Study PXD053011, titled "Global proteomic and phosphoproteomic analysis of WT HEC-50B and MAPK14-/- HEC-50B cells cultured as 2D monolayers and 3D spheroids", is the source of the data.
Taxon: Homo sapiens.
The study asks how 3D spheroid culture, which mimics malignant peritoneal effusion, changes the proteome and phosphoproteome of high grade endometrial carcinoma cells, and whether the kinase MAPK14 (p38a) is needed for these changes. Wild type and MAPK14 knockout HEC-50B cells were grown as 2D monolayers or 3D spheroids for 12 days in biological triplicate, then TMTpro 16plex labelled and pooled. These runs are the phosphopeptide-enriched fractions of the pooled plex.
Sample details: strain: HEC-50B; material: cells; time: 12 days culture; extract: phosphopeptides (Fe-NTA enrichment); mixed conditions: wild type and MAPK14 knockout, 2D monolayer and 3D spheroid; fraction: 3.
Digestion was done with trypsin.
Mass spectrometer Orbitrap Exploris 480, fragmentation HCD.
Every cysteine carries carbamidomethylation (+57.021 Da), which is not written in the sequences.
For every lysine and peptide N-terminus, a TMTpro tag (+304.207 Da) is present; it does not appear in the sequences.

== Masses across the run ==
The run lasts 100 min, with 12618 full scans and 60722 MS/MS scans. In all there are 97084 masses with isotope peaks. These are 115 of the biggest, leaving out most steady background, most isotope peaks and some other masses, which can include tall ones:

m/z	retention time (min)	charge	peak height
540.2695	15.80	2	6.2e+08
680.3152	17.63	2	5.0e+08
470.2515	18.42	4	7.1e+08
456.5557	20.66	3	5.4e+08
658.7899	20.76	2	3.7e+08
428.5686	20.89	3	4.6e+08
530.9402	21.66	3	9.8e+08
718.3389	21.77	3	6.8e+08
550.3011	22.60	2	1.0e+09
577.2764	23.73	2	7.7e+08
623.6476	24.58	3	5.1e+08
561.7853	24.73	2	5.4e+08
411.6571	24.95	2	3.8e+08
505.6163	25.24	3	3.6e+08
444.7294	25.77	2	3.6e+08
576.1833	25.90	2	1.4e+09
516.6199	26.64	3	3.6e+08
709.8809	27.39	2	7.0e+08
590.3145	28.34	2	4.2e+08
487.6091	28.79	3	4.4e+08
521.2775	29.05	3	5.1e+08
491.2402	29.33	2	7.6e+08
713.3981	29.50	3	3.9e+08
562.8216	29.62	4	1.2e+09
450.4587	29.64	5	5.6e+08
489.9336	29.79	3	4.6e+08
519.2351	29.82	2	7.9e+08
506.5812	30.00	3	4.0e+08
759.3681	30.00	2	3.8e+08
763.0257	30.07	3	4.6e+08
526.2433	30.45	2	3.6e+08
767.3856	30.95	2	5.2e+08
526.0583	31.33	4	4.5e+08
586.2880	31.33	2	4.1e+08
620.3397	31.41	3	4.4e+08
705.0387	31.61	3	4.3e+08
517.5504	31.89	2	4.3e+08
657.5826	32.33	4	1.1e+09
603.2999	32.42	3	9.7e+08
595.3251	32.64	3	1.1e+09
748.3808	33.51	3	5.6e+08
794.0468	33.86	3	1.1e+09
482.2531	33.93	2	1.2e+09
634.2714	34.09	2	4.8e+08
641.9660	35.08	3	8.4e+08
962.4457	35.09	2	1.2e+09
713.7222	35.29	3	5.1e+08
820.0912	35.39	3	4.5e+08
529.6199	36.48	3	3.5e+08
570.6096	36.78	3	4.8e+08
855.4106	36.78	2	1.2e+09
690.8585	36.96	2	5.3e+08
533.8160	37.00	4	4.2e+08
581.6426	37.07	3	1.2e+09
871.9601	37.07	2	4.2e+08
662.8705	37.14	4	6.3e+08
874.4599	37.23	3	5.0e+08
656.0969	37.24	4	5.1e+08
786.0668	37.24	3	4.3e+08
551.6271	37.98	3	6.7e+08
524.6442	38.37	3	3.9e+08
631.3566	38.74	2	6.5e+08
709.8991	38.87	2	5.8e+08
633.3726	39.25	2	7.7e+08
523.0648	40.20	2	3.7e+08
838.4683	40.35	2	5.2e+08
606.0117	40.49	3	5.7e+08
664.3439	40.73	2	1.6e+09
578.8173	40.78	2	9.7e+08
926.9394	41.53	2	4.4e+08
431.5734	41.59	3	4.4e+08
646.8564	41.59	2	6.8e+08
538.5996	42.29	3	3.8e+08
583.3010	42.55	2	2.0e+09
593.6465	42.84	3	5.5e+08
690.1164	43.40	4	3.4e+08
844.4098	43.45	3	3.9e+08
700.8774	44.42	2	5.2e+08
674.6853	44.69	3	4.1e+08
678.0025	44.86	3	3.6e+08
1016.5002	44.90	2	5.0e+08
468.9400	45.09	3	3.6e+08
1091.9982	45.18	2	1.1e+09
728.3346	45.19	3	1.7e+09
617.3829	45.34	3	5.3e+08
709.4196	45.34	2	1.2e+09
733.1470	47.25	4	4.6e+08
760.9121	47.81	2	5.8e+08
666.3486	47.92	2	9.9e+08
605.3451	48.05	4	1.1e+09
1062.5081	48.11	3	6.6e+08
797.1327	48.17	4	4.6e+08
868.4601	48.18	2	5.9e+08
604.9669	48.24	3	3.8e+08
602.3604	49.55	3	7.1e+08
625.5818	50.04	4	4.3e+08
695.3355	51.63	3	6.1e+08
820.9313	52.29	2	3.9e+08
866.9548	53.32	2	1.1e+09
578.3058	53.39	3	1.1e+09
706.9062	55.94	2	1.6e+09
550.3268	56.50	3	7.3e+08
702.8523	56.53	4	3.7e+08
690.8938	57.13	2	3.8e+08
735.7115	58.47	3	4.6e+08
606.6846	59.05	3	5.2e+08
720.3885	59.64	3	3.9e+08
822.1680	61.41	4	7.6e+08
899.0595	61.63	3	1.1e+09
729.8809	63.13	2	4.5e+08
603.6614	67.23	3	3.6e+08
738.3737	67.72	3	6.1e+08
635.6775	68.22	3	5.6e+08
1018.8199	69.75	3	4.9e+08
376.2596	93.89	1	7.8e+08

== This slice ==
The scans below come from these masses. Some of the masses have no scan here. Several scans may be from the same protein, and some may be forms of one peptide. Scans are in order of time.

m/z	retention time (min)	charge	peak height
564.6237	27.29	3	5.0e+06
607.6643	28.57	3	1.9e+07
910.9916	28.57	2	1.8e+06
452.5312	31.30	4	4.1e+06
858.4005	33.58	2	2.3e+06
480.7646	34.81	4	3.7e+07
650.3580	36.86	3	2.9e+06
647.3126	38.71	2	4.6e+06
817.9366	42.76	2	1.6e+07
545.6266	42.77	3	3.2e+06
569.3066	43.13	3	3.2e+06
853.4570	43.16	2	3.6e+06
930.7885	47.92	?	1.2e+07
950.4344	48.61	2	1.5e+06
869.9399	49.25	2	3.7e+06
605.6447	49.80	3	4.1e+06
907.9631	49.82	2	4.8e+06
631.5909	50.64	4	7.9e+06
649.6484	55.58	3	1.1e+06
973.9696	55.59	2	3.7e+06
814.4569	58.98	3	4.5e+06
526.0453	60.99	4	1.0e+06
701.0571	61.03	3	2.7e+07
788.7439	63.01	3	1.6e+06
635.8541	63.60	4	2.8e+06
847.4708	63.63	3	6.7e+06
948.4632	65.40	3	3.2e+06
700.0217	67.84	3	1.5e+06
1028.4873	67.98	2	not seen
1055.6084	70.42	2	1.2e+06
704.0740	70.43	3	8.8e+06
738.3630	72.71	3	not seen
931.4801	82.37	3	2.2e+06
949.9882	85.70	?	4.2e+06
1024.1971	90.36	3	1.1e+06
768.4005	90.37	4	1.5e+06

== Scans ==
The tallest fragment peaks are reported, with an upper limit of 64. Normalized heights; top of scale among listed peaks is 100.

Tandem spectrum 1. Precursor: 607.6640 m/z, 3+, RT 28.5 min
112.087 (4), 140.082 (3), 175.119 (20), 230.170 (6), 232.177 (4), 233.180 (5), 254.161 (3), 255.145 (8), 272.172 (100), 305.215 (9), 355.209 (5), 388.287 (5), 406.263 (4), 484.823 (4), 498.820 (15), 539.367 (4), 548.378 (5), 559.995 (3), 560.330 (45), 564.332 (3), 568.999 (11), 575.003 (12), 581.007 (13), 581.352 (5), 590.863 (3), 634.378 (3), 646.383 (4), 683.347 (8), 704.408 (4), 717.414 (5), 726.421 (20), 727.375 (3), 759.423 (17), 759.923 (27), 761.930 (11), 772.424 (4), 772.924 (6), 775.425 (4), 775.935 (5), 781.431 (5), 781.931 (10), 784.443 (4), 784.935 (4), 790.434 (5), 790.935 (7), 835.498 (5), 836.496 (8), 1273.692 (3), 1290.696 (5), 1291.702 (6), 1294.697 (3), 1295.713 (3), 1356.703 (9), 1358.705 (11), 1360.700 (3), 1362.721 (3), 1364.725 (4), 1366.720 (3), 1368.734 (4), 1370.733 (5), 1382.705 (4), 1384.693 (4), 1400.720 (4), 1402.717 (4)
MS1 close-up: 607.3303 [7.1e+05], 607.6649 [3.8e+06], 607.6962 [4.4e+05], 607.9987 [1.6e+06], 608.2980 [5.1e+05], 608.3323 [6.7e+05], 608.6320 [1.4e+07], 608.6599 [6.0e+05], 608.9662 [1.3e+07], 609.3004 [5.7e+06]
Assignments: {"y1": 175.119, "y2": 272.172, "b1": 406.263, "b3": 564.332, "b4++": 498.820, "b6++": 590.863, "b7++": 634.378, "y2-H2O": 254.161, "y2-NH3": 255.145, "y3-H3PO4": 355.209, "y7-H3PO4": 727.375, "b9-H3PO4++": 726.421, "parent-H3PO4+++": 575.003, "R-NH3 immonium": 112.087, "intact tag": 305.215}
Candidate sequences:
  TSAKPSSTT(ph)PR (confidence 0.98)
Source protein: Microtubule-associated protein 4 (MAP4, P27816)

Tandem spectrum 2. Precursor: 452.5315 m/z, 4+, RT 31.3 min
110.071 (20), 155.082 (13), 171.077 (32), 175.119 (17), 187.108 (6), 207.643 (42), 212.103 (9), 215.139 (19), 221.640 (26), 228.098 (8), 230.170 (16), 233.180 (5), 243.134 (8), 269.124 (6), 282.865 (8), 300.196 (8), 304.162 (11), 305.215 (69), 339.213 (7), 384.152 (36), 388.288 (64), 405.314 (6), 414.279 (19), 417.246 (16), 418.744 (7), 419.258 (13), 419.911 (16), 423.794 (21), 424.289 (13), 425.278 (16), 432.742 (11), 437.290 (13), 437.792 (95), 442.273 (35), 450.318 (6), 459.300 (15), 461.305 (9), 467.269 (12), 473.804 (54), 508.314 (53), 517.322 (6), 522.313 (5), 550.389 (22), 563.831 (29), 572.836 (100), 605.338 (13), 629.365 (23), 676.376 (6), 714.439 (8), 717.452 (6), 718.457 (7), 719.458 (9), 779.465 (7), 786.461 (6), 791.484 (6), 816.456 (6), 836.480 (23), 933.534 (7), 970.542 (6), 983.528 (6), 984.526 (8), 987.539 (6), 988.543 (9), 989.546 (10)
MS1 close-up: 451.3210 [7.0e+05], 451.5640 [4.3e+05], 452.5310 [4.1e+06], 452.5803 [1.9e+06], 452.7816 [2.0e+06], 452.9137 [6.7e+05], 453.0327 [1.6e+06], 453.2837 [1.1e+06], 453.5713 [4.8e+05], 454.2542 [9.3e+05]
Assignments: {"y2": 550.389, "y5": 779.465, "y6": 836.480, "y6++": 418.744, "y7": 933.534, "y7++": 467.269, "b1": 442.273, "b1++": 221.640, "b2++": 437.792, "b7++": 629.365, "b7+++": 419.911, "a1": 414.279, "int PGG": 212.103, "int PGGG": 269.124, "int PGGGD": 384.152, "H immonium": 110.071, "intact tag": 305.215}
Candidate sequences:
  HKPGGGDVK (confidence 0.99)
Source protein: Microtubule-associated protein 4 (MAP4, P27816)

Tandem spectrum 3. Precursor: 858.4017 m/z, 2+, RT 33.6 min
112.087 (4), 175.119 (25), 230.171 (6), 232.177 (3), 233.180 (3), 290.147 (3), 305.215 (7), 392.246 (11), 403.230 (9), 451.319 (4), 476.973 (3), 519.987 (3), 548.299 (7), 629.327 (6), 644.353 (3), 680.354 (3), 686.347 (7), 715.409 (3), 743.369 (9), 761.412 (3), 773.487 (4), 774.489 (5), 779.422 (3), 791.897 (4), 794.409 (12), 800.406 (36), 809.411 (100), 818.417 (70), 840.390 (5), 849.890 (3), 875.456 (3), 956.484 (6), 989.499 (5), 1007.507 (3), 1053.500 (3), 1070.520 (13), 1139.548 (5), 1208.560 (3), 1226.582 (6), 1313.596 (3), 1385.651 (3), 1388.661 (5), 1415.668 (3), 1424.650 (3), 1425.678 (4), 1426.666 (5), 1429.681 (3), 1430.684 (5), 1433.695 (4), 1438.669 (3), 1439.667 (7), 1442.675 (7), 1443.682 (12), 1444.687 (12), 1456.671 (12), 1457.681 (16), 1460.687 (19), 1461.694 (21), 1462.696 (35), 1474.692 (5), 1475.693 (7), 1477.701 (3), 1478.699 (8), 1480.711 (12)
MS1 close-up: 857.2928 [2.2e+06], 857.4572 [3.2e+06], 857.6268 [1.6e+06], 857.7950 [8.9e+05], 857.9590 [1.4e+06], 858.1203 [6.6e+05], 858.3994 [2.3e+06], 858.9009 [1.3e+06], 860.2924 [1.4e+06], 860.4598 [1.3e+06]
Assignments: {"y1": 175.119, "y2": 290.147, "y3": 403.230, "y5": 629.327, "y6": 686.347, "y7": 743.369, "y9": 956.484, "y10": 1070.520, "b1": 392.246, "b10": 1313.596, "b11": 1426.666, "y8-NH3": 840.390, "y10-NH3": 1053.500, "y11-H3PO4": 1139.548, "y12-H3PO4": 1226.582, "b3-H3PO4": 548.299, "b5-H3PO4": 761.412, "b6-H3PO4": 875.456, "b8-H3PO4": 989.499, "b12-H3PO4": 1443.682, "parent-H3PO4++": 809.411, "parent-NH3++": 849.890, "R-NH3 immonium": 112.087, "intact tag": 305.215, "b12-H3PO4 M+1": 1444.687}
Candidate sequences:
  SSS(ph)NVNGGPELDR (confidence 0.90)
  SS(ph)SNVNGGPELDR (confidence 0.10)
Positional isomers that this scan does not fully resolve.
Source protein: Serine/threonine-protein kinase DCLK2 (DCLK2, Q8N568)

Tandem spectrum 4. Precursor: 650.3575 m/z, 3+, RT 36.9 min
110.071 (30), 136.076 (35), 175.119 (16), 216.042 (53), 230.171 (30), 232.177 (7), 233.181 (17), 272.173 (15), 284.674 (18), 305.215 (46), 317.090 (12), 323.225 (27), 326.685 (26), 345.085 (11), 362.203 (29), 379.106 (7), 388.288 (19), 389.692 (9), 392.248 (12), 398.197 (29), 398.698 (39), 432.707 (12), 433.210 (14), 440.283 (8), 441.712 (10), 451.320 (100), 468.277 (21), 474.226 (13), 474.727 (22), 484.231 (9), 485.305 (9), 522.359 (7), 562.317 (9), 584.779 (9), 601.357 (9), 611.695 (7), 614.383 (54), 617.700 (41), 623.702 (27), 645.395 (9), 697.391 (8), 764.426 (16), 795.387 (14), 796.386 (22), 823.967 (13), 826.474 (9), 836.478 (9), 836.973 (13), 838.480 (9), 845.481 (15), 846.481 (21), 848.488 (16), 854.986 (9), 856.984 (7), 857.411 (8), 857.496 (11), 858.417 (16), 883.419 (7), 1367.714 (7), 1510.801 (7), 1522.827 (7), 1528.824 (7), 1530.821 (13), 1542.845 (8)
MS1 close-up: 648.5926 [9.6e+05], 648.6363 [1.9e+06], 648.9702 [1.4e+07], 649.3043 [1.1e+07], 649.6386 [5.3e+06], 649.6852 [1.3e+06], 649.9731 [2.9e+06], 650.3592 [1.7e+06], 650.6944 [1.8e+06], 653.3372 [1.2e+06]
Assignments: {"y1": 451.320, "y6++": 645.395, "b1": 392.248, "b3-H3PO4": 562.317, "parent-H3PO4+++": 617.700, "intact tag": 305.215}
Candidate sequences:
  ST(ph)STSSMKK (confidence 0.40)
  STS(ph)TSSMKK (confidence 0.40)
Positional isomers that this scan does not fully resolve.
Source protein: Microtubule-associated protein 4 (MAP4, P27816), if the peptide is right

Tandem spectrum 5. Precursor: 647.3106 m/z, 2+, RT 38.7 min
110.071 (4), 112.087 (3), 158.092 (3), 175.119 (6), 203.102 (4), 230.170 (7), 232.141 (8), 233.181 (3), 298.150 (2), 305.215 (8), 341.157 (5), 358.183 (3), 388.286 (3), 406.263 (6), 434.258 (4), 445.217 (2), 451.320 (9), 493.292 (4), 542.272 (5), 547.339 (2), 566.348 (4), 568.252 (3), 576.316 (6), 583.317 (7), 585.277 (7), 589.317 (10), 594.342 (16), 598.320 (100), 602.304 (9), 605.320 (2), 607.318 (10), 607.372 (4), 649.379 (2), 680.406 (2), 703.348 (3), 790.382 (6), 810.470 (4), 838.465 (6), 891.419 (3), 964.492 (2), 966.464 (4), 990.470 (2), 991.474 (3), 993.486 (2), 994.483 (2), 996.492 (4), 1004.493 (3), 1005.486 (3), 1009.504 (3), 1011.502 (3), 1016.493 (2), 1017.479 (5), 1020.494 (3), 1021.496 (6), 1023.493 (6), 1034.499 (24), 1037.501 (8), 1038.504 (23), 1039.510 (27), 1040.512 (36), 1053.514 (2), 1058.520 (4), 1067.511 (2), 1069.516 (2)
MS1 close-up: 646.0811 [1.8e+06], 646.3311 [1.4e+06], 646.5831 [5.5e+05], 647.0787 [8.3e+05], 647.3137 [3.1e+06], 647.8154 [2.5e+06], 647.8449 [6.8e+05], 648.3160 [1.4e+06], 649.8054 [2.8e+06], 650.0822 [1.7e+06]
Assignments: {"y1": 175.119, "y2": 232.141, "b1": 406.263, "b2": 493.292, "b3": 594.342, "b5": 838.465, "y1-NH3": 158.092, "y4-H3PO4": 358.183, "y6-H3PO4": 602.304, "y7-H3PO4": 703.348, "y8-H3PO4": 790.382, "a3": 566.348, "a5": 810.470, "parent-H3PO4++": 598.320, "R-NH3 immonium": 112.087, "intact tag": 305.215}
Candidate sequences:
  TSTPFGS(ph)GR (confidence 0.99)
Source protein: M-phase-specific PLK1-interacting protein (MPLKIP, Q8TAP9)

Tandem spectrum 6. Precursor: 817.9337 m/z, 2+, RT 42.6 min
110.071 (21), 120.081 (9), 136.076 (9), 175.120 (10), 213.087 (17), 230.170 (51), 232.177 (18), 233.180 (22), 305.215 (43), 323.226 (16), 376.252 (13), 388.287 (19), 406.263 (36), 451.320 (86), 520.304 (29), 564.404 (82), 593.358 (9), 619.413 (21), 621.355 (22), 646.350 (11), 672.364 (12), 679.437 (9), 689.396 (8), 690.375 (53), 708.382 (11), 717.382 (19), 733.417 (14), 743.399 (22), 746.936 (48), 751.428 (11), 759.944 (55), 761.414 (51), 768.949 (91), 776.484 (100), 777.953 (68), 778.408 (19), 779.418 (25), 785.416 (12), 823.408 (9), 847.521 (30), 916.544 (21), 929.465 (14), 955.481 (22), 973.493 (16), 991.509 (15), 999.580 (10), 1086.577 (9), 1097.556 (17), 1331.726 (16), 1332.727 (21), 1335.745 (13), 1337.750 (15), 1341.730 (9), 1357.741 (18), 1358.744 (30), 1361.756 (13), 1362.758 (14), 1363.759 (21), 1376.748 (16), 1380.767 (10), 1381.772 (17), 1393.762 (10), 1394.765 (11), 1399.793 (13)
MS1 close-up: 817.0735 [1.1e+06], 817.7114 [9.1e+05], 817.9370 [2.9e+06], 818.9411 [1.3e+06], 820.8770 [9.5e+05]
Assignments: {"y1": 451.320, "y2": 564.404, "y3": 679.437, "y4": 776.484, "y5": 847.521, "b1": 406.263, "b2": 520.304, "b3": 621.355, "y6-H3PO4": 916.544, "y7-H2O": 1097.556, "b4-H3PO4": 690.375, "b5-H3PO4": 761.414, "b7-H3PO4": 973.493, "b8-H3PO4": 1086.577, "a3": 593.358, "parent-H3PO4++": 768.949, "int PD": 213.087, "intact tag": 305.215}
Candidate sequences:
  TNTS(ph)APDLK (confidence 0.99)
Source protein: Microtubule-associated protein 4 (MAP4, P27816)

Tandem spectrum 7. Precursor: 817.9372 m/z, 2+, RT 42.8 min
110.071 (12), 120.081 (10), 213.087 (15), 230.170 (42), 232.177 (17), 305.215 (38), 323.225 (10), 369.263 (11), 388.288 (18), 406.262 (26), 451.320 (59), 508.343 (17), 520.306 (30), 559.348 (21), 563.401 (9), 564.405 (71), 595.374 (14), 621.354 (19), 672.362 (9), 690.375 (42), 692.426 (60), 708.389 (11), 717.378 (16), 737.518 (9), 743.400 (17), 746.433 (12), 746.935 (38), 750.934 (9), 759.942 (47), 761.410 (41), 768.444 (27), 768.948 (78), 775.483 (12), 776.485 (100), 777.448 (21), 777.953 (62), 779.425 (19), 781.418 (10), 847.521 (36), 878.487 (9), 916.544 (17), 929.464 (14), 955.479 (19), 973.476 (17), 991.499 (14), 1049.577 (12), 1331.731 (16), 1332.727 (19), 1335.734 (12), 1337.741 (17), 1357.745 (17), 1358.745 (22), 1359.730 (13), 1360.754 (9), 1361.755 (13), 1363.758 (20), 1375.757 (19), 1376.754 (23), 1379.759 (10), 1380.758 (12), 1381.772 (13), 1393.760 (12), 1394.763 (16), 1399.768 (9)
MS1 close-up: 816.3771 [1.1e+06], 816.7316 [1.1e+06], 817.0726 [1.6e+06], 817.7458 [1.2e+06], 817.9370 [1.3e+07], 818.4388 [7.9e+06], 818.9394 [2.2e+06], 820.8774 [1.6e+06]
The same precursor as scan 6 and at about the same time. The peaks in common include that scan's b1, b2, b3, y1, y2, y4 and y5.
Assignments: {"y1": 451.320, "y2": 564.405, "y4": 776.485, "y5": 847.521, "b1": 406.262, "b2": 520.306, "b3": 621.354, "y6-H3PO4": 916.544, "b4-H3PO4": 690.375, "b5-H3PO4": 761.410, "parent-H3PO4++": 768.948, "intact tag": 305.215}
Candidate sequences:
  TNTS(ph)APDLK (confidence 0.99)
Source protein: Microtubule-associated protein 4 (MAP4, P27816)

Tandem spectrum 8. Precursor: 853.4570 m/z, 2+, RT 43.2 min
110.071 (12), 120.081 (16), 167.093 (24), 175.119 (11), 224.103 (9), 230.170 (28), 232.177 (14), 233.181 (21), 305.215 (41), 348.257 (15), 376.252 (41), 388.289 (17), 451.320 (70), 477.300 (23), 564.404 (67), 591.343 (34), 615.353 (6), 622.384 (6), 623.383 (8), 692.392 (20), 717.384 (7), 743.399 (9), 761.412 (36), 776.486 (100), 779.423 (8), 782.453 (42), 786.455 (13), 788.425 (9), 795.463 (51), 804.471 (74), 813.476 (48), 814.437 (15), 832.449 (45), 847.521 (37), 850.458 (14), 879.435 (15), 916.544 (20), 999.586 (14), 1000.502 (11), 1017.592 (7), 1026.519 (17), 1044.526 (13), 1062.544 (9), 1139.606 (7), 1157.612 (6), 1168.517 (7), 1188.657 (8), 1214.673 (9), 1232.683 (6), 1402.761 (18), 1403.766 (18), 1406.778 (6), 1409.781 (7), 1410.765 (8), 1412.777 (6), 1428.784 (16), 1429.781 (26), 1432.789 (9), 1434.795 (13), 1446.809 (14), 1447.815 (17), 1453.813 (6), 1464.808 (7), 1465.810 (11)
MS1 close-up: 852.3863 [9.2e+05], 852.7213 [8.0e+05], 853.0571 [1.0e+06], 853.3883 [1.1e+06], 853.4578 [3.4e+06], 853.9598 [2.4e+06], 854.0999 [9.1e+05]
Relative to scan 7, the neutral mass is about 71.04 Da heavier. Shared peaks include that scan's y1, y2, y4 and y5. Moved by the same mass: scan 7's b1 to 477.300 (b2 here), b2 to 591.343 (b3 here), b3 to 692.392 (b4 here).
Assignments: {"y1": 451.320, "y2": 564.404, "y4": 776.486, "y5": 847.521, "b1": 376.252, "b2": 477.300, "b3": 591.343, "b4": 692.392, "y6-H3PO4": 916.544, "y7-H3PO4": 1017.592, "y9-H3PO4": 1232.683, "b5-H3PO4": 761.412, "b6-H3PO4": 832.449, "b8-H3PO4": 1044.526, "b9-H3PO4": 1157.612, "a1": 348.257, "parent-H3PO4++": 804.471, "intact tag": 305.215}
Candidate sequences:
  ATNTS(ph)APDLK (confidence 0.99)
Source protein: Microtubule-associated protein 4 (MAP4, P27816)

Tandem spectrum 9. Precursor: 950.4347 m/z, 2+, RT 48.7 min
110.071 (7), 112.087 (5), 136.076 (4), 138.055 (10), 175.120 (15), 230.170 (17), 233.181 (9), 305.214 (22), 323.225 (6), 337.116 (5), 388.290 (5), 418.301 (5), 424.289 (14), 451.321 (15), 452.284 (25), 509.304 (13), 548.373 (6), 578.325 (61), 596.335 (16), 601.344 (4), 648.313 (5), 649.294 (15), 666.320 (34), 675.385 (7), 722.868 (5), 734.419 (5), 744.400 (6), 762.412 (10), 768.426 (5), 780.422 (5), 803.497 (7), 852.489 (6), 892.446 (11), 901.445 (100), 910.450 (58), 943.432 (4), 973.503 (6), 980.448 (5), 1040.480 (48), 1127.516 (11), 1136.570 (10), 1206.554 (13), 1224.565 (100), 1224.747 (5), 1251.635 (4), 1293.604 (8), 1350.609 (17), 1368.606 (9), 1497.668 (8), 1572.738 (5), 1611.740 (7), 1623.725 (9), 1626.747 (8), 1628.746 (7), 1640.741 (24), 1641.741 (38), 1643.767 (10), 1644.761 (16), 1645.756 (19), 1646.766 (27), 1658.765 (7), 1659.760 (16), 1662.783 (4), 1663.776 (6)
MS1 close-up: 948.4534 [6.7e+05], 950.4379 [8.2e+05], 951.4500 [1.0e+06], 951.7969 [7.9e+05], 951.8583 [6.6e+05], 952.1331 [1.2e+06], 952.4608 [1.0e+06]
Assignments: {"y1": 175.120, "y6": 666.320, "y9": 943.432, "y10": 1040.480, "y11": 1127.516, "y12": 1224.565, "b1": 452.284, "b2": 509.304, "y6-NH3": 649.294, "y12-H2O": 1206.554, "y14-H3PO4": 1350.609, "b3-H3PO4": 578.325, "b4-H3PO4": 675.385, "b5-H3PO4": 762.412, "b8-H3PO4": 973.503, "b9-H3PO4": 1136.570, "a1": 424.289, "a3": 648.313, "parent-H3PO4++": 901.445, "R-NH3 immonium": 112.087, "Y immonium": 136.076, "intact tag": 305.214}
Candidate sequences:
  FGS(ph)PSPGGYPGSYSR (confidence 0.95)
  FGSPS(ph)PGGYPGSYSR (confidence 0.05)
Positional isomers that this scan does not fully resolve.
Source protein: M-phase-specific PLK1-interacting protein (MPLKIP, Q8TAP9)

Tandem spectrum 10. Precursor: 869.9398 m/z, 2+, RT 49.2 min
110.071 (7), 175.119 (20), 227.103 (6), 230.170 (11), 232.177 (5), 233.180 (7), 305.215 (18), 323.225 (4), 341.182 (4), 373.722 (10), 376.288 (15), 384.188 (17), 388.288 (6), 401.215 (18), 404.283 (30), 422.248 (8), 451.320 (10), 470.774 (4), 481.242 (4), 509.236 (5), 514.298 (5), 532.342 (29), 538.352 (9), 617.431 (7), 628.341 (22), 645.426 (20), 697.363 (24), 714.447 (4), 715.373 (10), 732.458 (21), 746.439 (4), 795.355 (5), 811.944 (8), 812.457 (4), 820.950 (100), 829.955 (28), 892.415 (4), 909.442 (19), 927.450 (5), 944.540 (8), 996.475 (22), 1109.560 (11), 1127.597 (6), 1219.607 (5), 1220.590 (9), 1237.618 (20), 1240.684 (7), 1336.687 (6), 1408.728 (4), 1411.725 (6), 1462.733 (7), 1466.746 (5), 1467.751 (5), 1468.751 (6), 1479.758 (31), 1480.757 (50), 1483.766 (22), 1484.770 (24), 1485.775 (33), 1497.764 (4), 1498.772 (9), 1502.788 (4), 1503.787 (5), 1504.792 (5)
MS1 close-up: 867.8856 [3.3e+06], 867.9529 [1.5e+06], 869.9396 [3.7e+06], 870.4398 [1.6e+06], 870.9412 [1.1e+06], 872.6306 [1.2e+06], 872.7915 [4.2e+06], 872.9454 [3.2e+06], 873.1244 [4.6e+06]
Assignments: {"y1": 175.119, "y3": 401.215, "y4": 514.298, "y6": 628.341, "b1": 404.283, "b2": 532.342, "b3": 645.426, "b4": 732.458, "b6": 944.540, "y3-NH3": 384.188, "y7-H3PO4": 697.363, "y9-H3PO4": 909.442, "y10-H3PO4": 996.475, "y11-H3PO4": 1109.560, "y12-H3PO4": 1237.618, "b4-H2O": 714.447, "b9-H3PO4": 1127.597, "b10-H3PO4": 1240.684, "a1": 376.288, "a3": 617.431, "parent-H3PO4++": 820.950, "int PE": 227.103, "intact tag": 305.215}
Candidate sequences:
  VQISPDS(ph)GGLPER (confidence 0.98)
Source protein: Far upstream element-binding protein 2 (KHSRP, Q92945)

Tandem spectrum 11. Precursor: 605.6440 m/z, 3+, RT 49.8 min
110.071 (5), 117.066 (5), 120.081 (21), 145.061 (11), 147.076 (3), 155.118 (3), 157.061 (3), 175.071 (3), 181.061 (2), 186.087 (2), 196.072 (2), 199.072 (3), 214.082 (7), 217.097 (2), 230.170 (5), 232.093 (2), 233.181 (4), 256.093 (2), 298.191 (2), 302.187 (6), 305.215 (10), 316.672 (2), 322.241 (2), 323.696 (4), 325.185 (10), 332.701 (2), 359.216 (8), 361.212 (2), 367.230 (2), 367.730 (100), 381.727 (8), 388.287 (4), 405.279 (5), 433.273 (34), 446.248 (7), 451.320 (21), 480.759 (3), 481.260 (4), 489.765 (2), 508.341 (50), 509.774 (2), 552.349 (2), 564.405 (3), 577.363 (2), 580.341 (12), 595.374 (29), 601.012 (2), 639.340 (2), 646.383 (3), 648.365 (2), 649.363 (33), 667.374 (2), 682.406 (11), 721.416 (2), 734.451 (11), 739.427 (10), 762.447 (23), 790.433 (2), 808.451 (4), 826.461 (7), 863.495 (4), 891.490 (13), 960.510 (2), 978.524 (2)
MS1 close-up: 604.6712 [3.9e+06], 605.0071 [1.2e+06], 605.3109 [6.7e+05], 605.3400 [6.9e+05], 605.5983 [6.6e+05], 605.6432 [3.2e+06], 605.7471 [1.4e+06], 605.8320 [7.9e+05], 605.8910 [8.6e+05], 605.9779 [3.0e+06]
Assignments: {"y1": 451.320, "y2": 508.341, "y3": 595.374, "y3++": 298.191, "y4": 682.406, "y5": 739.427, "y6": 826.461, "b1": 433.273, "b2": 580.341, "y3-H2O": 577.363, "y4-H2O++": 332.701, "y5-H2O": 721.416, "y5-H2O++": 361.212, "y6-H2O": 808.451, "b3-H3PO4": 649.363, "b4-H3PO4": 762.447, "b5-H3PO4": 891.490, "b6-H3PO4": 978.524, "a1": 405.279, "a2": 552.349, "int SG-CO": 117.066, "int SG": 145.061, "int SS-CO": 147.076, "int SS-H2O": 157.061, "int SS": 175.071, "int SGS-H2O": 214.082, "int SGS": 232.093, "F immonium": 120.081, "intact tag": 305.215}
Candidate sequences:
  QFS(ph)LESGSSGK (confidence 0.99)
Source protein: Fibroblast growth factor receptor 4 (FGFR4, P22455)

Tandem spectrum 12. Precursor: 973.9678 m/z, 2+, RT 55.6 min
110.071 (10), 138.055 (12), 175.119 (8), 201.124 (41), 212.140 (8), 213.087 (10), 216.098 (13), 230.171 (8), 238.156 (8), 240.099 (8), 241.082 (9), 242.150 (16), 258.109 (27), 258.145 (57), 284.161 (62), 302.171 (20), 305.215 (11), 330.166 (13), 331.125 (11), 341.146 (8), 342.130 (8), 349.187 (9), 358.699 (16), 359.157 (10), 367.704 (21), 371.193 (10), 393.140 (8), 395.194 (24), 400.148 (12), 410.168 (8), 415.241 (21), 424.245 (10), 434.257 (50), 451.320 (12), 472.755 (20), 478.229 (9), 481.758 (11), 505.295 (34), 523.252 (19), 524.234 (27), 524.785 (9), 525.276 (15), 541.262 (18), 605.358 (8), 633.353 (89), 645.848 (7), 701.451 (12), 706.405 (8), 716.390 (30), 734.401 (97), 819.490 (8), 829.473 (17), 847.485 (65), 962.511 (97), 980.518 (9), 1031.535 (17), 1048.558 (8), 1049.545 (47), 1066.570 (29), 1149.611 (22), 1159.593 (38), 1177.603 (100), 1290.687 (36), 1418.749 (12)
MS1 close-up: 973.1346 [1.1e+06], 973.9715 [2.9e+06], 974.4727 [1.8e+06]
Assignments: {"y3": 400.148, "b1": 434.257, "b2": 505.295, "b3": 633.353, "b4": 734.401, "b5": 847.485, "b6": 962.511, "b7": 1049.545, "b8": 1177.603, "b9": 1290.687, "b10": 1418.749, "y2-H3PO4": 201.124, "y3-H3PO4": 302.171, "b4-H2O": 716.390, "b5-H2O": 829.473, "b7-H2O": 1031.535, "b8-H2O": 1159.593, "a3": 605.358, "a4": 706.405, "a5": 819.490, "a8": 1149.611, "int SQ": 216.098, "int QE-H2O": 240.099, "int QI": 242.150, "int QE": 258.109, "int TLD": 330.166, "int DSQ": 331.125, "int QET-H2O": 341.146, "int QET": 359.157, "int IQE": 371.193, "intact tag": 305.215}
Candidate sequences:
  EAQTLDSQIQETS(ph)I (confidence 0.85)
  EAQTLDSQIQET(ph)SI (confidence 0.15)
Positional isomers that this scan does not fully resolve.
Source protein: Microtubule-associated protein 4 (MAP4, P27816)

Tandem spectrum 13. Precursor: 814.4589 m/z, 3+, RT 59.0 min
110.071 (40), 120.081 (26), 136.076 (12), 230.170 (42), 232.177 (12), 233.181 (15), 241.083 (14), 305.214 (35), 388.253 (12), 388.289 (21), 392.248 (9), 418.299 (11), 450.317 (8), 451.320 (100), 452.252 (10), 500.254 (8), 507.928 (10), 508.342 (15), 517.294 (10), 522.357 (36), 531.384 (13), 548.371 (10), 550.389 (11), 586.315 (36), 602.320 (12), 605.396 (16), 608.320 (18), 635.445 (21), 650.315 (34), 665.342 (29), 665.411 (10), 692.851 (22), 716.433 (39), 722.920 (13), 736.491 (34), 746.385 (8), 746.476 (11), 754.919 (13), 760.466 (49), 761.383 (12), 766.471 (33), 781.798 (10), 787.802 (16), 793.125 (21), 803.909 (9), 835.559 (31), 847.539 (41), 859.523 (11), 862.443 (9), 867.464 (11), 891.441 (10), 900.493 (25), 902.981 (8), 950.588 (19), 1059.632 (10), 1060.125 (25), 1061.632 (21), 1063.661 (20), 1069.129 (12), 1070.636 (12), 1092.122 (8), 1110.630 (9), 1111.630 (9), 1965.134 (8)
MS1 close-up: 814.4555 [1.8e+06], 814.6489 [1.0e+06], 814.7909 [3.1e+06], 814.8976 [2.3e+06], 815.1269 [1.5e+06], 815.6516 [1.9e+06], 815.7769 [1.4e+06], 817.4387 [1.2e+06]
Assignments: {"y1": 451.320, "y2": 522.357, "y3": 635.445, "y4": 736.491, "y5": 835.559, "y6": 950.588, "y7": 1063.661, "y10++": 847.539, "b1": 452.252, "b7++": 746.385, "b8++": 803.909, "b2-CH4SO": 517.294, "b3-H3PO4": 650.315, "b8-H3PO4++": 754.919, "parent-H3PO4+++": 781.798, "parent-CH4SO+++": 793.125, "int PTKLD": 859.523, "intact tag": 305.214}
Candidate sequences:
  M(ox)ES(ph)PTKLDVTLAK (confidence 0.99)
Source protein: Microtubule-associated protein 4 (MAP4, P27816)

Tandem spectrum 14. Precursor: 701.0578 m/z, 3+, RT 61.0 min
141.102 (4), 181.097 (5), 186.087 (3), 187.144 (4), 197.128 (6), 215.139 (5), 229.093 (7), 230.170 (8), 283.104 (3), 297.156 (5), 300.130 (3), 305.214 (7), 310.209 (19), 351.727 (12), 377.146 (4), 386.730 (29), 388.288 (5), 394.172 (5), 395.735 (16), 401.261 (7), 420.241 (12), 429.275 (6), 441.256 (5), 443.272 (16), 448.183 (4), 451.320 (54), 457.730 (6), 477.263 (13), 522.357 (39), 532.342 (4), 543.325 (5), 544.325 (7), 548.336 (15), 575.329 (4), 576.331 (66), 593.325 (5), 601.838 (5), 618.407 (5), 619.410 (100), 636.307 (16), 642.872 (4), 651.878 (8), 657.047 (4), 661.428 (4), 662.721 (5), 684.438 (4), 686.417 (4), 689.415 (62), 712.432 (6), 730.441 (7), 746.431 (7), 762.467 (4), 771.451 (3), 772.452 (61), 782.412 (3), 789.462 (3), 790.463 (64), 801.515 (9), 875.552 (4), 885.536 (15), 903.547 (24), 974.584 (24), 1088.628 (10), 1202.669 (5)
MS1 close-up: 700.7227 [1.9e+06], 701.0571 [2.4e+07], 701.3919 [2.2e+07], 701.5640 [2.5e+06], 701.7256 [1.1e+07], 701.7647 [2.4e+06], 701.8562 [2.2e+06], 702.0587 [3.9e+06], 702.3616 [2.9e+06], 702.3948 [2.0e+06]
Assignments: {"y1": 451.320, "y2": 522.357, "y3": 619.410, "y3++": 310.209, "b1": 420.241, "b2": 477.263, "b3": 576.331, "b4": 689.415, "b5": 790.463, "b6": 903.547, "b7": 974.584, "b8": 1088.628, "b9": 1202.669, "y4-H2O": 782.412, "y4-H3PO4++": 351.727, "y5-H3PO4": 801.515, "y5-H3PO4++": 401.261, "b5-H2O": 772.452, "b6-H2O": 885.536, "a3": 548.336, "a5": 762.467, "a6": 875.552, "int AN": 186.087, "int LT-CO": 187.144, "int LT-H2O": 197.128, "int LT": 215.139, "int NN": 229.093, "int ANN": 300.130, "intact tag": 305.214}
Candidate sequences:
  DGVLTLANNVT(ph)PAK (confidence 0.99)
Source protein: Microtubule-associated protein 4 (MAP4, P27816)

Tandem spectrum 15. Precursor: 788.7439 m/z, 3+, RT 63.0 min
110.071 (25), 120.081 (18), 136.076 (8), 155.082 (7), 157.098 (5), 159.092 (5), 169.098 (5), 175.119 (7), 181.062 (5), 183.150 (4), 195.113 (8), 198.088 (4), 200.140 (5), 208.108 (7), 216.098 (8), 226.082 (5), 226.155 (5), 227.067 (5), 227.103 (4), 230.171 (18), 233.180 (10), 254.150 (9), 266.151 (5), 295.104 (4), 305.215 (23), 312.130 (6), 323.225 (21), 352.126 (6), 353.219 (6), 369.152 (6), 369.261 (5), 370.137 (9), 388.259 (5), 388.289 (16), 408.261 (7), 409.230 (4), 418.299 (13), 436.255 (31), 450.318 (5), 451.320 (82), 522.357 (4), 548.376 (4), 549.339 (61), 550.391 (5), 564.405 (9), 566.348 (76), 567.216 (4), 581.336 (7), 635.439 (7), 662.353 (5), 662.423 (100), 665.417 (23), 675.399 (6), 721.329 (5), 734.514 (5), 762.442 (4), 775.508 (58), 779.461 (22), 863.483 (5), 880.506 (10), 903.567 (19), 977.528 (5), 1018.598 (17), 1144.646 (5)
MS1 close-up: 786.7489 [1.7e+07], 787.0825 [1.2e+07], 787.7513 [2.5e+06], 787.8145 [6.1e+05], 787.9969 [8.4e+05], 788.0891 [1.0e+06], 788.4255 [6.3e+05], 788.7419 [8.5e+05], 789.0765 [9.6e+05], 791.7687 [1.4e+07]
Assignments: {"y1": 451.320, "y2": 566.348, "y3": 665.417, "y4": 779.461, "y5": 880.506, "b1": 436.255, "b2": 549.339, "b3": 662.423, "b4": 775.508, "b5": 903.567, "b6": 1018.598, "y5-NH3": 863.483, "y6-NH3": 977.528, "b8-H3PO4": 1144.646, "a1": 408.261, "int NT-H2O": 198.088, "int NT": 216.098, "intact tag": 305.215}
Candidate sequences:
  MILIQDGS(ph)QNTNVDK (confidence 0.99)
Source protein: Far upstream element-binding protein 2 (KHSRP, Q92945)

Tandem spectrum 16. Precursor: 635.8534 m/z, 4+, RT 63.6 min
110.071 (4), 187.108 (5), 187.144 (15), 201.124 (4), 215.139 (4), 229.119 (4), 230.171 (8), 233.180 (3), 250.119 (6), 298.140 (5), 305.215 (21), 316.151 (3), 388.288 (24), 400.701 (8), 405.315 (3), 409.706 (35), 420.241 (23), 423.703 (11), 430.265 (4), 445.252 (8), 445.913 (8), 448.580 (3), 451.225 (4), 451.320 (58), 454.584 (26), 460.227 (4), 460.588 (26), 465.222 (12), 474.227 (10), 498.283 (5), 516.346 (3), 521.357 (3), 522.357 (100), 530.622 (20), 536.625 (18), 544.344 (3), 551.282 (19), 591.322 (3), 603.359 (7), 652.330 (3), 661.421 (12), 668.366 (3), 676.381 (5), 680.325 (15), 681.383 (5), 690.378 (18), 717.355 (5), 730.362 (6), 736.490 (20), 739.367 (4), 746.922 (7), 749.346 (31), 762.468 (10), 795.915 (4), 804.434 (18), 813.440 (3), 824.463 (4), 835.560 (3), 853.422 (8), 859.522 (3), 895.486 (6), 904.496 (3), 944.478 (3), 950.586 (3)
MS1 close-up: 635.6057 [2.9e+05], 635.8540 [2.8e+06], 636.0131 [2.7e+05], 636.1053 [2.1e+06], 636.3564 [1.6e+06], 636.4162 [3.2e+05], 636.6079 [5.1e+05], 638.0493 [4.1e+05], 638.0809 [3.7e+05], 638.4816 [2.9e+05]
Relative to scan 13, this peptide measures about 99.03 Da heavier. Recurring here: scan 13's y1, y2, y4, y5 and y6. Moved by the same mass, divided by the ion's charge: scan 13's b1 to 551.282 (b2 here), b7++ to 795.915 (b8++ here), b8++ to 853.422 (b9++ here).
Assignments: {"y1": 451.320, "y2": 522.357, "y4": 736.490, "y5": 835.560, "y6": 950.586, "y12++++": 498.283, "b1": 420.241, "b2": 551.282, "b3": 680.325, "b7++": 739.367, "b8++": 795.915, "b9++": 853.422, "b4-H3PO4": 749.346, "b7-H3PO4++": 690.378, "b7-H2O++": 730.362, "b8-H3PO4++": 746.922, "b9-H3PO4++": 804.434, "b11-H3PO4++": 904.496, "b11-H2O++": 944.478, "a3": 652.330, "int TL-CO": 187.144, "int VT": 201.124, "int TL": 215.139, "int LD": 229.119, "int DVT-H2O": 298.140, "int DVT": 316.151, "int KLD": 661.421, "int TKLD": 762.468, "int PTKLD": 859.522, "intact tag": 305.215}
Candidate sequences:
  DMES(ph)PTKLDVTLAK (confidence 0.98)
Source protein: Microtubule-associated protein 4 (MAP4, P27816)

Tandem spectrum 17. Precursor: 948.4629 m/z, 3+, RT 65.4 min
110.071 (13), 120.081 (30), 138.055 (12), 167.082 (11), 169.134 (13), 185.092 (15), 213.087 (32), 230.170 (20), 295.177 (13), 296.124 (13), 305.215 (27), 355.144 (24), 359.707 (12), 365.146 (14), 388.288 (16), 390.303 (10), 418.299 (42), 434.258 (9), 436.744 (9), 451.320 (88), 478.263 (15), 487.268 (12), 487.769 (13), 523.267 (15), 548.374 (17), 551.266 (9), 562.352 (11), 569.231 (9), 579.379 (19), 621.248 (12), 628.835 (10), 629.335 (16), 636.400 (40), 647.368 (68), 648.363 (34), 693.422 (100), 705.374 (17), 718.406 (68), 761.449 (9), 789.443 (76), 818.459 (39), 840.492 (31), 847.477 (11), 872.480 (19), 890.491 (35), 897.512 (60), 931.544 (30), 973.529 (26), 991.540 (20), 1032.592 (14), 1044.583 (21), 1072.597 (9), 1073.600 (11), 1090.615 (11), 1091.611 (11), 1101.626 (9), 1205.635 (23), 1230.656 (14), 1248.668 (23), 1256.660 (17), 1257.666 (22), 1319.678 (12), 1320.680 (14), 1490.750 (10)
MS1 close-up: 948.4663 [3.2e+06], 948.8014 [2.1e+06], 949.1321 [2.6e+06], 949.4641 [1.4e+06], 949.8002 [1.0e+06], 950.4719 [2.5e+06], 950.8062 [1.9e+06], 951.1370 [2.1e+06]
Assignments: {"y1": 451.320, "y2": 579.379, "y3": 636.400, "y4": 693.422, "y5": 840.492, "y6": 897.512, "y7": 1044.583, "y9": 1256.660, "y9++": 628.835, "b1": 418.299, "b4": 647.368, "b5": 718.406, "b6": 789.443, "b7": 890.491, "b8": 991.540, "b9": 1090.615, "b10": 1205.635, "b11": 1319.678, "y2-NH3": 562.352, "b7-H2O": 872.480, "b8-H2O": 973.529, "b9-H2O": 1072.597, "a1": 390.303, "a6": 761.449, "int PD-CO": 185.092, "int PD": 213.087, "F immonium": 120.081, "intact tag": 305.215, "y9++ M+1": 629.335, "b9-H2O M+1": 1073.600, "b9 M+1": 1091.611, "y9 M+1": 1257.666, "b11 M+1": 1320.680}
Candidate sequences:
  IGGDAATTVN(deam)NS(ph)TPDFGFGGQK (confidence 0.80)
  IGGDAATTVNN(deam)S(ph)TPDFGFGGQK (confidence 0.10)
Source protein: Far upstream element-binding protein 2 (KHSRP, Q92945)

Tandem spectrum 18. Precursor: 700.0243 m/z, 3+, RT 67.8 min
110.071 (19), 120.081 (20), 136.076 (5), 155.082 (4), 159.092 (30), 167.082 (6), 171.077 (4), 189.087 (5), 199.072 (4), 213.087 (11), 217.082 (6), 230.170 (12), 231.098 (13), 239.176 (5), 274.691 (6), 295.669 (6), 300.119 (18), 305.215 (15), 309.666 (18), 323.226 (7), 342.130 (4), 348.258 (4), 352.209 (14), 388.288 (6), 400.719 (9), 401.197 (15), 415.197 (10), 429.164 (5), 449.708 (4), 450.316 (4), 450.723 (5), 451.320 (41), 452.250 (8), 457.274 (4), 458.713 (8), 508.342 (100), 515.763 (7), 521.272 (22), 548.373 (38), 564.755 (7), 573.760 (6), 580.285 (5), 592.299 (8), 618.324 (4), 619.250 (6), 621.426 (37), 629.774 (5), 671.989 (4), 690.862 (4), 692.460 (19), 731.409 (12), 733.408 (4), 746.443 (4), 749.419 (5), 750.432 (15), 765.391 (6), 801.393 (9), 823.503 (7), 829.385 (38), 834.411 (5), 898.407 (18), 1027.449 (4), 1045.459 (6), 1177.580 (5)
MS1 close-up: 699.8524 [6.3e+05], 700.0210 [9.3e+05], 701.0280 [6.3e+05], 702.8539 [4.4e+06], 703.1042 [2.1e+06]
Assignments: {"y1": 451.320, "y2": 508.342, "y3": 621.426, "y4": 692.460, "y5": 823.503, "b1": 452.250, "b2": 619.250, "b4": 829.385, "b6": 1045.459, "b2-H3PO4": 521.272, "b3-H3PO4": 618.324, "b4-H3PO4": 731.409, "b4-CH4SO": 765.391, "b5-H2O": 898.407, "b6-H2O": 1027.449, "b8-H3PO4": 1177.580, "a4": 801.393, "int SE-CO": 189.087, "int SE-H2O": 199.072, "int ET-H2O": 213.087, "int SE": 217.082, "int ET": 231.098, "intact tag": 305.215}
Candidate sequences:
  M(ox)S(ph)PLSETEMALGK (confidence 0.99)
Source protein: Microtubule-associated protein 4 (MAP4, P27816)

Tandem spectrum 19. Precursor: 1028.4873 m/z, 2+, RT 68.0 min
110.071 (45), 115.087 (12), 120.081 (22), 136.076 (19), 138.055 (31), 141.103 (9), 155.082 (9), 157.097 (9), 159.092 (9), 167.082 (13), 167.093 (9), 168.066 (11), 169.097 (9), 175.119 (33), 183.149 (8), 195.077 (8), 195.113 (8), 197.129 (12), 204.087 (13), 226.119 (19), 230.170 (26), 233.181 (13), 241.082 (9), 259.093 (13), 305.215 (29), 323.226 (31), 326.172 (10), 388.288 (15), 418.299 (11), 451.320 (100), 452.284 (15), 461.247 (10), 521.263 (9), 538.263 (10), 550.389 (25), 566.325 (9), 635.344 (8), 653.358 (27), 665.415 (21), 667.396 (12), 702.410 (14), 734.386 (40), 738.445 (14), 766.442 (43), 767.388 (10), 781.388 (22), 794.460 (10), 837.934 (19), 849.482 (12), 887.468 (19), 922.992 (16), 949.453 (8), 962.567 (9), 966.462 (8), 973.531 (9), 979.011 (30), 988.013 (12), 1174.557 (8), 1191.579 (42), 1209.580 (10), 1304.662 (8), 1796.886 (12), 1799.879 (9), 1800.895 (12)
Assignments: nothing assigned
Candidate sequences: no peptide assigned

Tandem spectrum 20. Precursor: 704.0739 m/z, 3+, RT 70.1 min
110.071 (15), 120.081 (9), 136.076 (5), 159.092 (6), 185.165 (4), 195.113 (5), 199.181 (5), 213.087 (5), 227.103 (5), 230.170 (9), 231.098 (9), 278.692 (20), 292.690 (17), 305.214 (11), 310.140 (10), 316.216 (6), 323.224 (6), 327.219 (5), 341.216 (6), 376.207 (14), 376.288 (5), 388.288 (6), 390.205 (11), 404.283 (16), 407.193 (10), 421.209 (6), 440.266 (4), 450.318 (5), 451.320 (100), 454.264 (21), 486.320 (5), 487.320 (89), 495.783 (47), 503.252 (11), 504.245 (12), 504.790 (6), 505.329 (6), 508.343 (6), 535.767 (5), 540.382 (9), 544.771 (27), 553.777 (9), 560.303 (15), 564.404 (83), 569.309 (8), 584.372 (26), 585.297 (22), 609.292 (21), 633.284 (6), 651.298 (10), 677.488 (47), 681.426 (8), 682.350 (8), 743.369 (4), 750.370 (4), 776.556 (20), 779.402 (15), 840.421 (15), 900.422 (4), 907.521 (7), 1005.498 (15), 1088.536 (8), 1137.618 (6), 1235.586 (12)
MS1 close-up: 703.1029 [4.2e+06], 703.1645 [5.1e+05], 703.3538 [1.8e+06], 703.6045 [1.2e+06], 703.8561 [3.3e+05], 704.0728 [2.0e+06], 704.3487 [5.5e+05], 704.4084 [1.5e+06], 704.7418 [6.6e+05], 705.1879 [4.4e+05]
Assignments: {"y1": 451.320, "y2": 564.404, "y3": 677.488, "y4": 776.556, "b1": 404.283, "b2": 585.297, "b3": 682.350, "b4": 779.402, "b6": 1005.498, "b8": 1235.586, "b2-H3PO4": 487.320, "b3-H3PO4": 584.372, "b4-H3PO4": 681.426, "b6-H3PO4": 907.521, "b7-H2O": 1088.536, "b8-H3PO4": 1137.618, "a1": 376.288, "int PP": 195.113, "int ET-H2O": 213.087, "int PE": 227.103, "int ET": 231.098, "int PPPE": 421.209, "int PPPETE": 651.298, "intact tag": 305.214}
Candidate sequences:
  VT(ph)PPPETEVVLIK (confidence 0.99)
Source protein: Microtubule-associated protein 4 (MAP4, P27816)

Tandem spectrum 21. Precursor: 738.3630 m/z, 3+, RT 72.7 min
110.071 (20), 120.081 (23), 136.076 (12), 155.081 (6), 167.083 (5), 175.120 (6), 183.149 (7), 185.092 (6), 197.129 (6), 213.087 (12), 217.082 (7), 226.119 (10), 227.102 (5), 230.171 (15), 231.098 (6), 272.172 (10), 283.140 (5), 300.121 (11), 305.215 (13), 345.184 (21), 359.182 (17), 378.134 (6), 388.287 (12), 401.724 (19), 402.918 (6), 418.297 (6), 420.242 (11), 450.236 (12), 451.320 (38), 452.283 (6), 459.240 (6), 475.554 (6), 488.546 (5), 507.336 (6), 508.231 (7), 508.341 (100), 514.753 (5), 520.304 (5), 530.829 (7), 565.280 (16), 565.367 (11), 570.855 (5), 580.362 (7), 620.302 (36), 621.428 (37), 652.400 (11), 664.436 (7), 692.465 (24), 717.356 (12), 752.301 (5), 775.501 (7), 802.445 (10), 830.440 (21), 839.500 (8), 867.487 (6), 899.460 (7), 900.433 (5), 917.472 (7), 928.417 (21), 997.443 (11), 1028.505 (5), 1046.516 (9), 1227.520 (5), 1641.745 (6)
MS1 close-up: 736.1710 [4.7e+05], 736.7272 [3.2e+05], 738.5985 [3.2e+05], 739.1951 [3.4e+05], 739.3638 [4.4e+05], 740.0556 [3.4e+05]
Against scan 18, the neutral mass is about 115.02 Da heavier. Recurring here: that scan's y1, y2, y3 and y4.
Assignments: {"y1": 451.320, "y2": 508.341, "y3": 621.428, "y4": 692.465, "y5": 839.500, "b1": 420.242, "b5": 928.417, "y5-CH4SO": 775.501, "b3-H3PO4": 620.302, "b4-H3PO4": 717.356, "b5-H3PO4": 830.440, "b6-H3PO4": 917.472, "b6-H2O": 997.443, "b7-H3PO4": 1046.516, "b8-H2O": 1227.520, "b12-CH4SO": 1641.745, "int ET-H2O": 213.087, "int SE": 217.082, "int ET": 231.098, "int TEM(ox)": 378.134, "intact tag": 305.215}
Candidate sequences:
  DMS(ph)PLSETEM(ox)ALGK (confidence 0.99)
Source protein: Microtubule-associated protein 4 (MAP4, P27816)

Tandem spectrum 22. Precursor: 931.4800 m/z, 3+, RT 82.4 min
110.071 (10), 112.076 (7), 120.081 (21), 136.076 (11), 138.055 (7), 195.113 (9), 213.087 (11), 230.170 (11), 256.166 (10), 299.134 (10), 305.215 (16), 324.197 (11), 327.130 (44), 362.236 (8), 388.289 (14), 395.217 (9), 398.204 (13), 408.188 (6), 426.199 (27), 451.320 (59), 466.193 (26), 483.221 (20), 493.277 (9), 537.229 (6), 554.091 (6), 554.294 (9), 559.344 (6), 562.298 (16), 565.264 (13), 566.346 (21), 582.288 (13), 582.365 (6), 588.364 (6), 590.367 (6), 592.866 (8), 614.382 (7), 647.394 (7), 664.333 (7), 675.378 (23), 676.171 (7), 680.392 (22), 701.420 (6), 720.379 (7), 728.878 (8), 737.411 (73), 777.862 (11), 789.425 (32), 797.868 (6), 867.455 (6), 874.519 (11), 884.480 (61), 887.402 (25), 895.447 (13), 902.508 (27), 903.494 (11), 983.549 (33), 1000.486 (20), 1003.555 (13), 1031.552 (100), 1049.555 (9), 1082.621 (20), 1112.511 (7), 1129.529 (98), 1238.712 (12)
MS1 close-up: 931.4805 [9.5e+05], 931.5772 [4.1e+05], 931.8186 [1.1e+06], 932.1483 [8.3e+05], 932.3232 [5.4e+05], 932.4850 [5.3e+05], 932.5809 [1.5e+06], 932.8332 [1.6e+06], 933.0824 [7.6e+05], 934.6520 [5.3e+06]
Assignments: {"y1": 451.320, "y2": 566.346, "y3": 680.392, "y4": 737.411, "y5": 884.480, "y6": 983.549, "y7": 1082.621, "y9": 1238.712, "b1": 362.236, "b2": 493.277, "b5": 887.402, "b6": 1000.486, "b7": 1129.529, "y4-NH3": 720.379, "y5-NH3": 867.455, "b3-H3PO4": 562.298, "b4-H3PO4": 675.378, "b5-H3PO4": 789.425, "b6-H3PO4": 902.508, "b7-H3PO4": 1031.552, "b7-NH3": 1112.511, "int PD": 213.087, "int VGV": 256.166, "int PDN": 327.130, "int PDNV": 426.199, "int PDNVG": 483.221, "int PDNVGV": 582.288, "F immonium": 120.081, "intact tag": 305.215}
Candidate sequences:
  GMS(ph)LNLEPDNVGVVVFGNDK (confidence 0.99)
Source protein: ATP synthase F(1) complex subunit alpha, mitochondrial (ATP5F1A, P25705)

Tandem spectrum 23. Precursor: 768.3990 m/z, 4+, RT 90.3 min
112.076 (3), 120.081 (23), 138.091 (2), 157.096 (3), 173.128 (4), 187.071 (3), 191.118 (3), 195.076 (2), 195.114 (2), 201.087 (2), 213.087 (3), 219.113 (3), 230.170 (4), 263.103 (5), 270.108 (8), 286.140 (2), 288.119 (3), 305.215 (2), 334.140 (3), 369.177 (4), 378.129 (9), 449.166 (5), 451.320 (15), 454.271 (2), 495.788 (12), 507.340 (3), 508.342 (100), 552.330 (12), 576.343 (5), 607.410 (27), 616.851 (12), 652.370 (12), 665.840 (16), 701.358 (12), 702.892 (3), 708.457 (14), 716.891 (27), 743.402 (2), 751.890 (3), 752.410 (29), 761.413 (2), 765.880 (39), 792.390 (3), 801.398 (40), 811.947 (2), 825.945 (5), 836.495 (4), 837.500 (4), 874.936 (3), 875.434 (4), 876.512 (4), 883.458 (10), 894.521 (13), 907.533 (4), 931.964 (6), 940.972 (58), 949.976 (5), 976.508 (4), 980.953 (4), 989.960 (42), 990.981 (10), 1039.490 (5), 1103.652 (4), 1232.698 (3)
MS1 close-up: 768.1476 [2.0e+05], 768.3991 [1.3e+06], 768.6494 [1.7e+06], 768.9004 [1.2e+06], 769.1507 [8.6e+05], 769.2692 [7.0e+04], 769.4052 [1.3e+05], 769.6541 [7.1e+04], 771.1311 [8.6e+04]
Assignments: {"y1": 451.320, "y2": 508.342, "y3": 607.410, "y4": 708.457, "y5": 837.500, "y6": 894.521, "b2": 576.343, "b4": 836.495, "b5": 907.533, "b5++": 454.271, "b8++": 665.840, "b9++": 701.358, "b10++": 765.880, "b11++": 801.398, "b12++": 874.936, "b14++": 989.960, "b15++": 1039.490, "y6-H2O": 876.512, "b6-H3PO4++": 495.788, "b7-H3PO4": 1103.652, "b7-H3PO4++": 552.330, "b8-H3PO4": 1232.698, "b8-H3PO4++": 616.851, "b9-H3PO4++": 652.370, "b10-H3PO4++": 716.891, "b11-H3PO4++": 752.410, "b11-H2O++": 792.390, "b12-H3PO4++": 825.945, "b13-H3PO4++": 883.458, "b14-H3PO4++": 940.972, "b14-H2O++": 980.953, "int VG": 157.096, "int GE": 187.071, "int AF-CO": 191.118, "int EA": 201.087, "int AF": 219.113, "int DF": 263.103, "int GET-H2O": 270.108, "int VGE": 286.140, "int GET": 288.119, "int AFD": 334.140, "int FDD": 378.129, "int AFDD": 449.166, "F immonium": 120.081, "intact tag": 305.215, "b12++ M+1": 875.434}
Candidate sequences:
  RDFIAT(ph)LEAEAFDDVVGETVGK (confidence 0.99)
Source protein: Microtubule-associated protein 4 (MAP4, P27816)

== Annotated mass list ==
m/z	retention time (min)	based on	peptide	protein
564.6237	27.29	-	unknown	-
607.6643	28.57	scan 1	TSAKPSSTT(ph)PR	MAP4
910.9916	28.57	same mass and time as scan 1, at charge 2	TSAKPSSTT(ph)PR	MAP4
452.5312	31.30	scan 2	HKPGGGDVK	MAP4
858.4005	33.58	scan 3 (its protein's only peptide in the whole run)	SSS(ph)NVNGGPELDR (site uncertain)	DCLK2 (rests on one peptide)
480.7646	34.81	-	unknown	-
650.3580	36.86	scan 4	ST(ph)STSSMKK (only a guess)	MAP4, if the peptide is right
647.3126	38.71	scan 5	TSTPFGS(ph)GR	MPLKIP
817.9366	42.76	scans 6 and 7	TNTS(ph)APDLK	MAP4
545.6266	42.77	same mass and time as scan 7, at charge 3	TNTS(ph)APDLK	MAP4
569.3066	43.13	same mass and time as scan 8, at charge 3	ATNTS(ph)APDLK	MAP4
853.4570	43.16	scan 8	ATNTS(ph)APDLK	MAP4
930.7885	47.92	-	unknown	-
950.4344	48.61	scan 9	FGS(ph)PSPGGYPGSYSR (site uncertain)	MPLKIP
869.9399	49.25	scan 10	VQISPDS(ph)GGLPER	KHSRP
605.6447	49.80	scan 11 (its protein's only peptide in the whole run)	QFS(ph)LESGSSGK	FGFR4 (rests on one peptide)
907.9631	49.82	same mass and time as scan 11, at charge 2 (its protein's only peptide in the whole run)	QFS(ph)LESGSSGK	FGFR4 (rests on one peptide)
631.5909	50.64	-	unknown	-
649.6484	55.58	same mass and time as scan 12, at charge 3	EAQTLDSQIQETS(ph)I (site uncertain)	MAP4
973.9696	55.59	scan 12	EAQTLDSQIQETS(ph)I (site uncertain)	MAP4
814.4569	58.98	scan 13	M(ox)ES(ph)PTKLDVTLAK	MAP4
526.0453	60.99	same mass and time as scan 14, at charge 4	DGVLTLANNVT(ph)PAK	MAP4
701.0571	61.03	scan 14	DGVLTLANNVT(ph)PAK	MAP4
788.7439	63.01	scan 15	MILIQDGS(ph)QNTNVDK	KHSRP
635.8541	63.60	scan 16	DMES(ph)PTKLDVTLAK	MAP4
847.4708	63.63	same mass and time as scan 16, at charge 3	DMES(ph)PTKLDVTLAK	MAP4
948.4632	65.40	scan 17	IGGDAATTVN(deam)NS(ph)TPDFGFGGQK (uncertain)	KHSRP
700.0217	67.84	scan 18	M(ox)S(ph)PLSETEMALGK	MAP4
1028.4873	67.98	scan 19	unknown	-
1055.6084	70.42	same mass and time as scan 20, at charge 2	VT(ph)PPPETEVVLIK	MAP4
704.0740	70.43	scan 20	VT(ph)PPPETEVVLIK	MAP4
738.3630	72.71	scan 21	DMS(ph)PLSETEM(ox)ALGK	MAP4
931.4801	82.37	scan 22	GMS(ph)LNLEPDNVGVVVFGNDK	ATP5F1A
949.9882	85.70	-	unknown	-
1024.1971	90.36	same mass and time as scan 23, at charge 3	RDFIAT(ph)LEAEAFDDVVGETVGK	MAP4
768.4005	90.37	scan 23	RDFIAT(ph)LEAEAFDDVVGETVGK	MAP4

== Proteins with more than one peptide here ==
- Scans 1, 2, 6, 7, 8, 12, 13, 14, 16, 18, 20, 21 and 23: 12 peptides of Microtubule-associated protein 4 (MAP4, P27816). These scans cover residues 23-44, 277-290, 505-518, 520-532, 561-574, 909-919, 924-933, 1047-1055 and 1139-1152 of its 1152 residues. Scan 4 may belong here too.
- Scans 5 and 9: 2 peptides of M-phase-specific PLK1-interacting protein (MPLKIP, Q8TAP9). These scans cover residues 78-92 and 118-126 of its 179 residues.
- Scans 10, 15 and 17: 3 peptides of Far upstream element-binding protein 2 (KHSRP, Q92945). These scans cover residues 88-109, 178-190 and 267-281 of its 711 residues.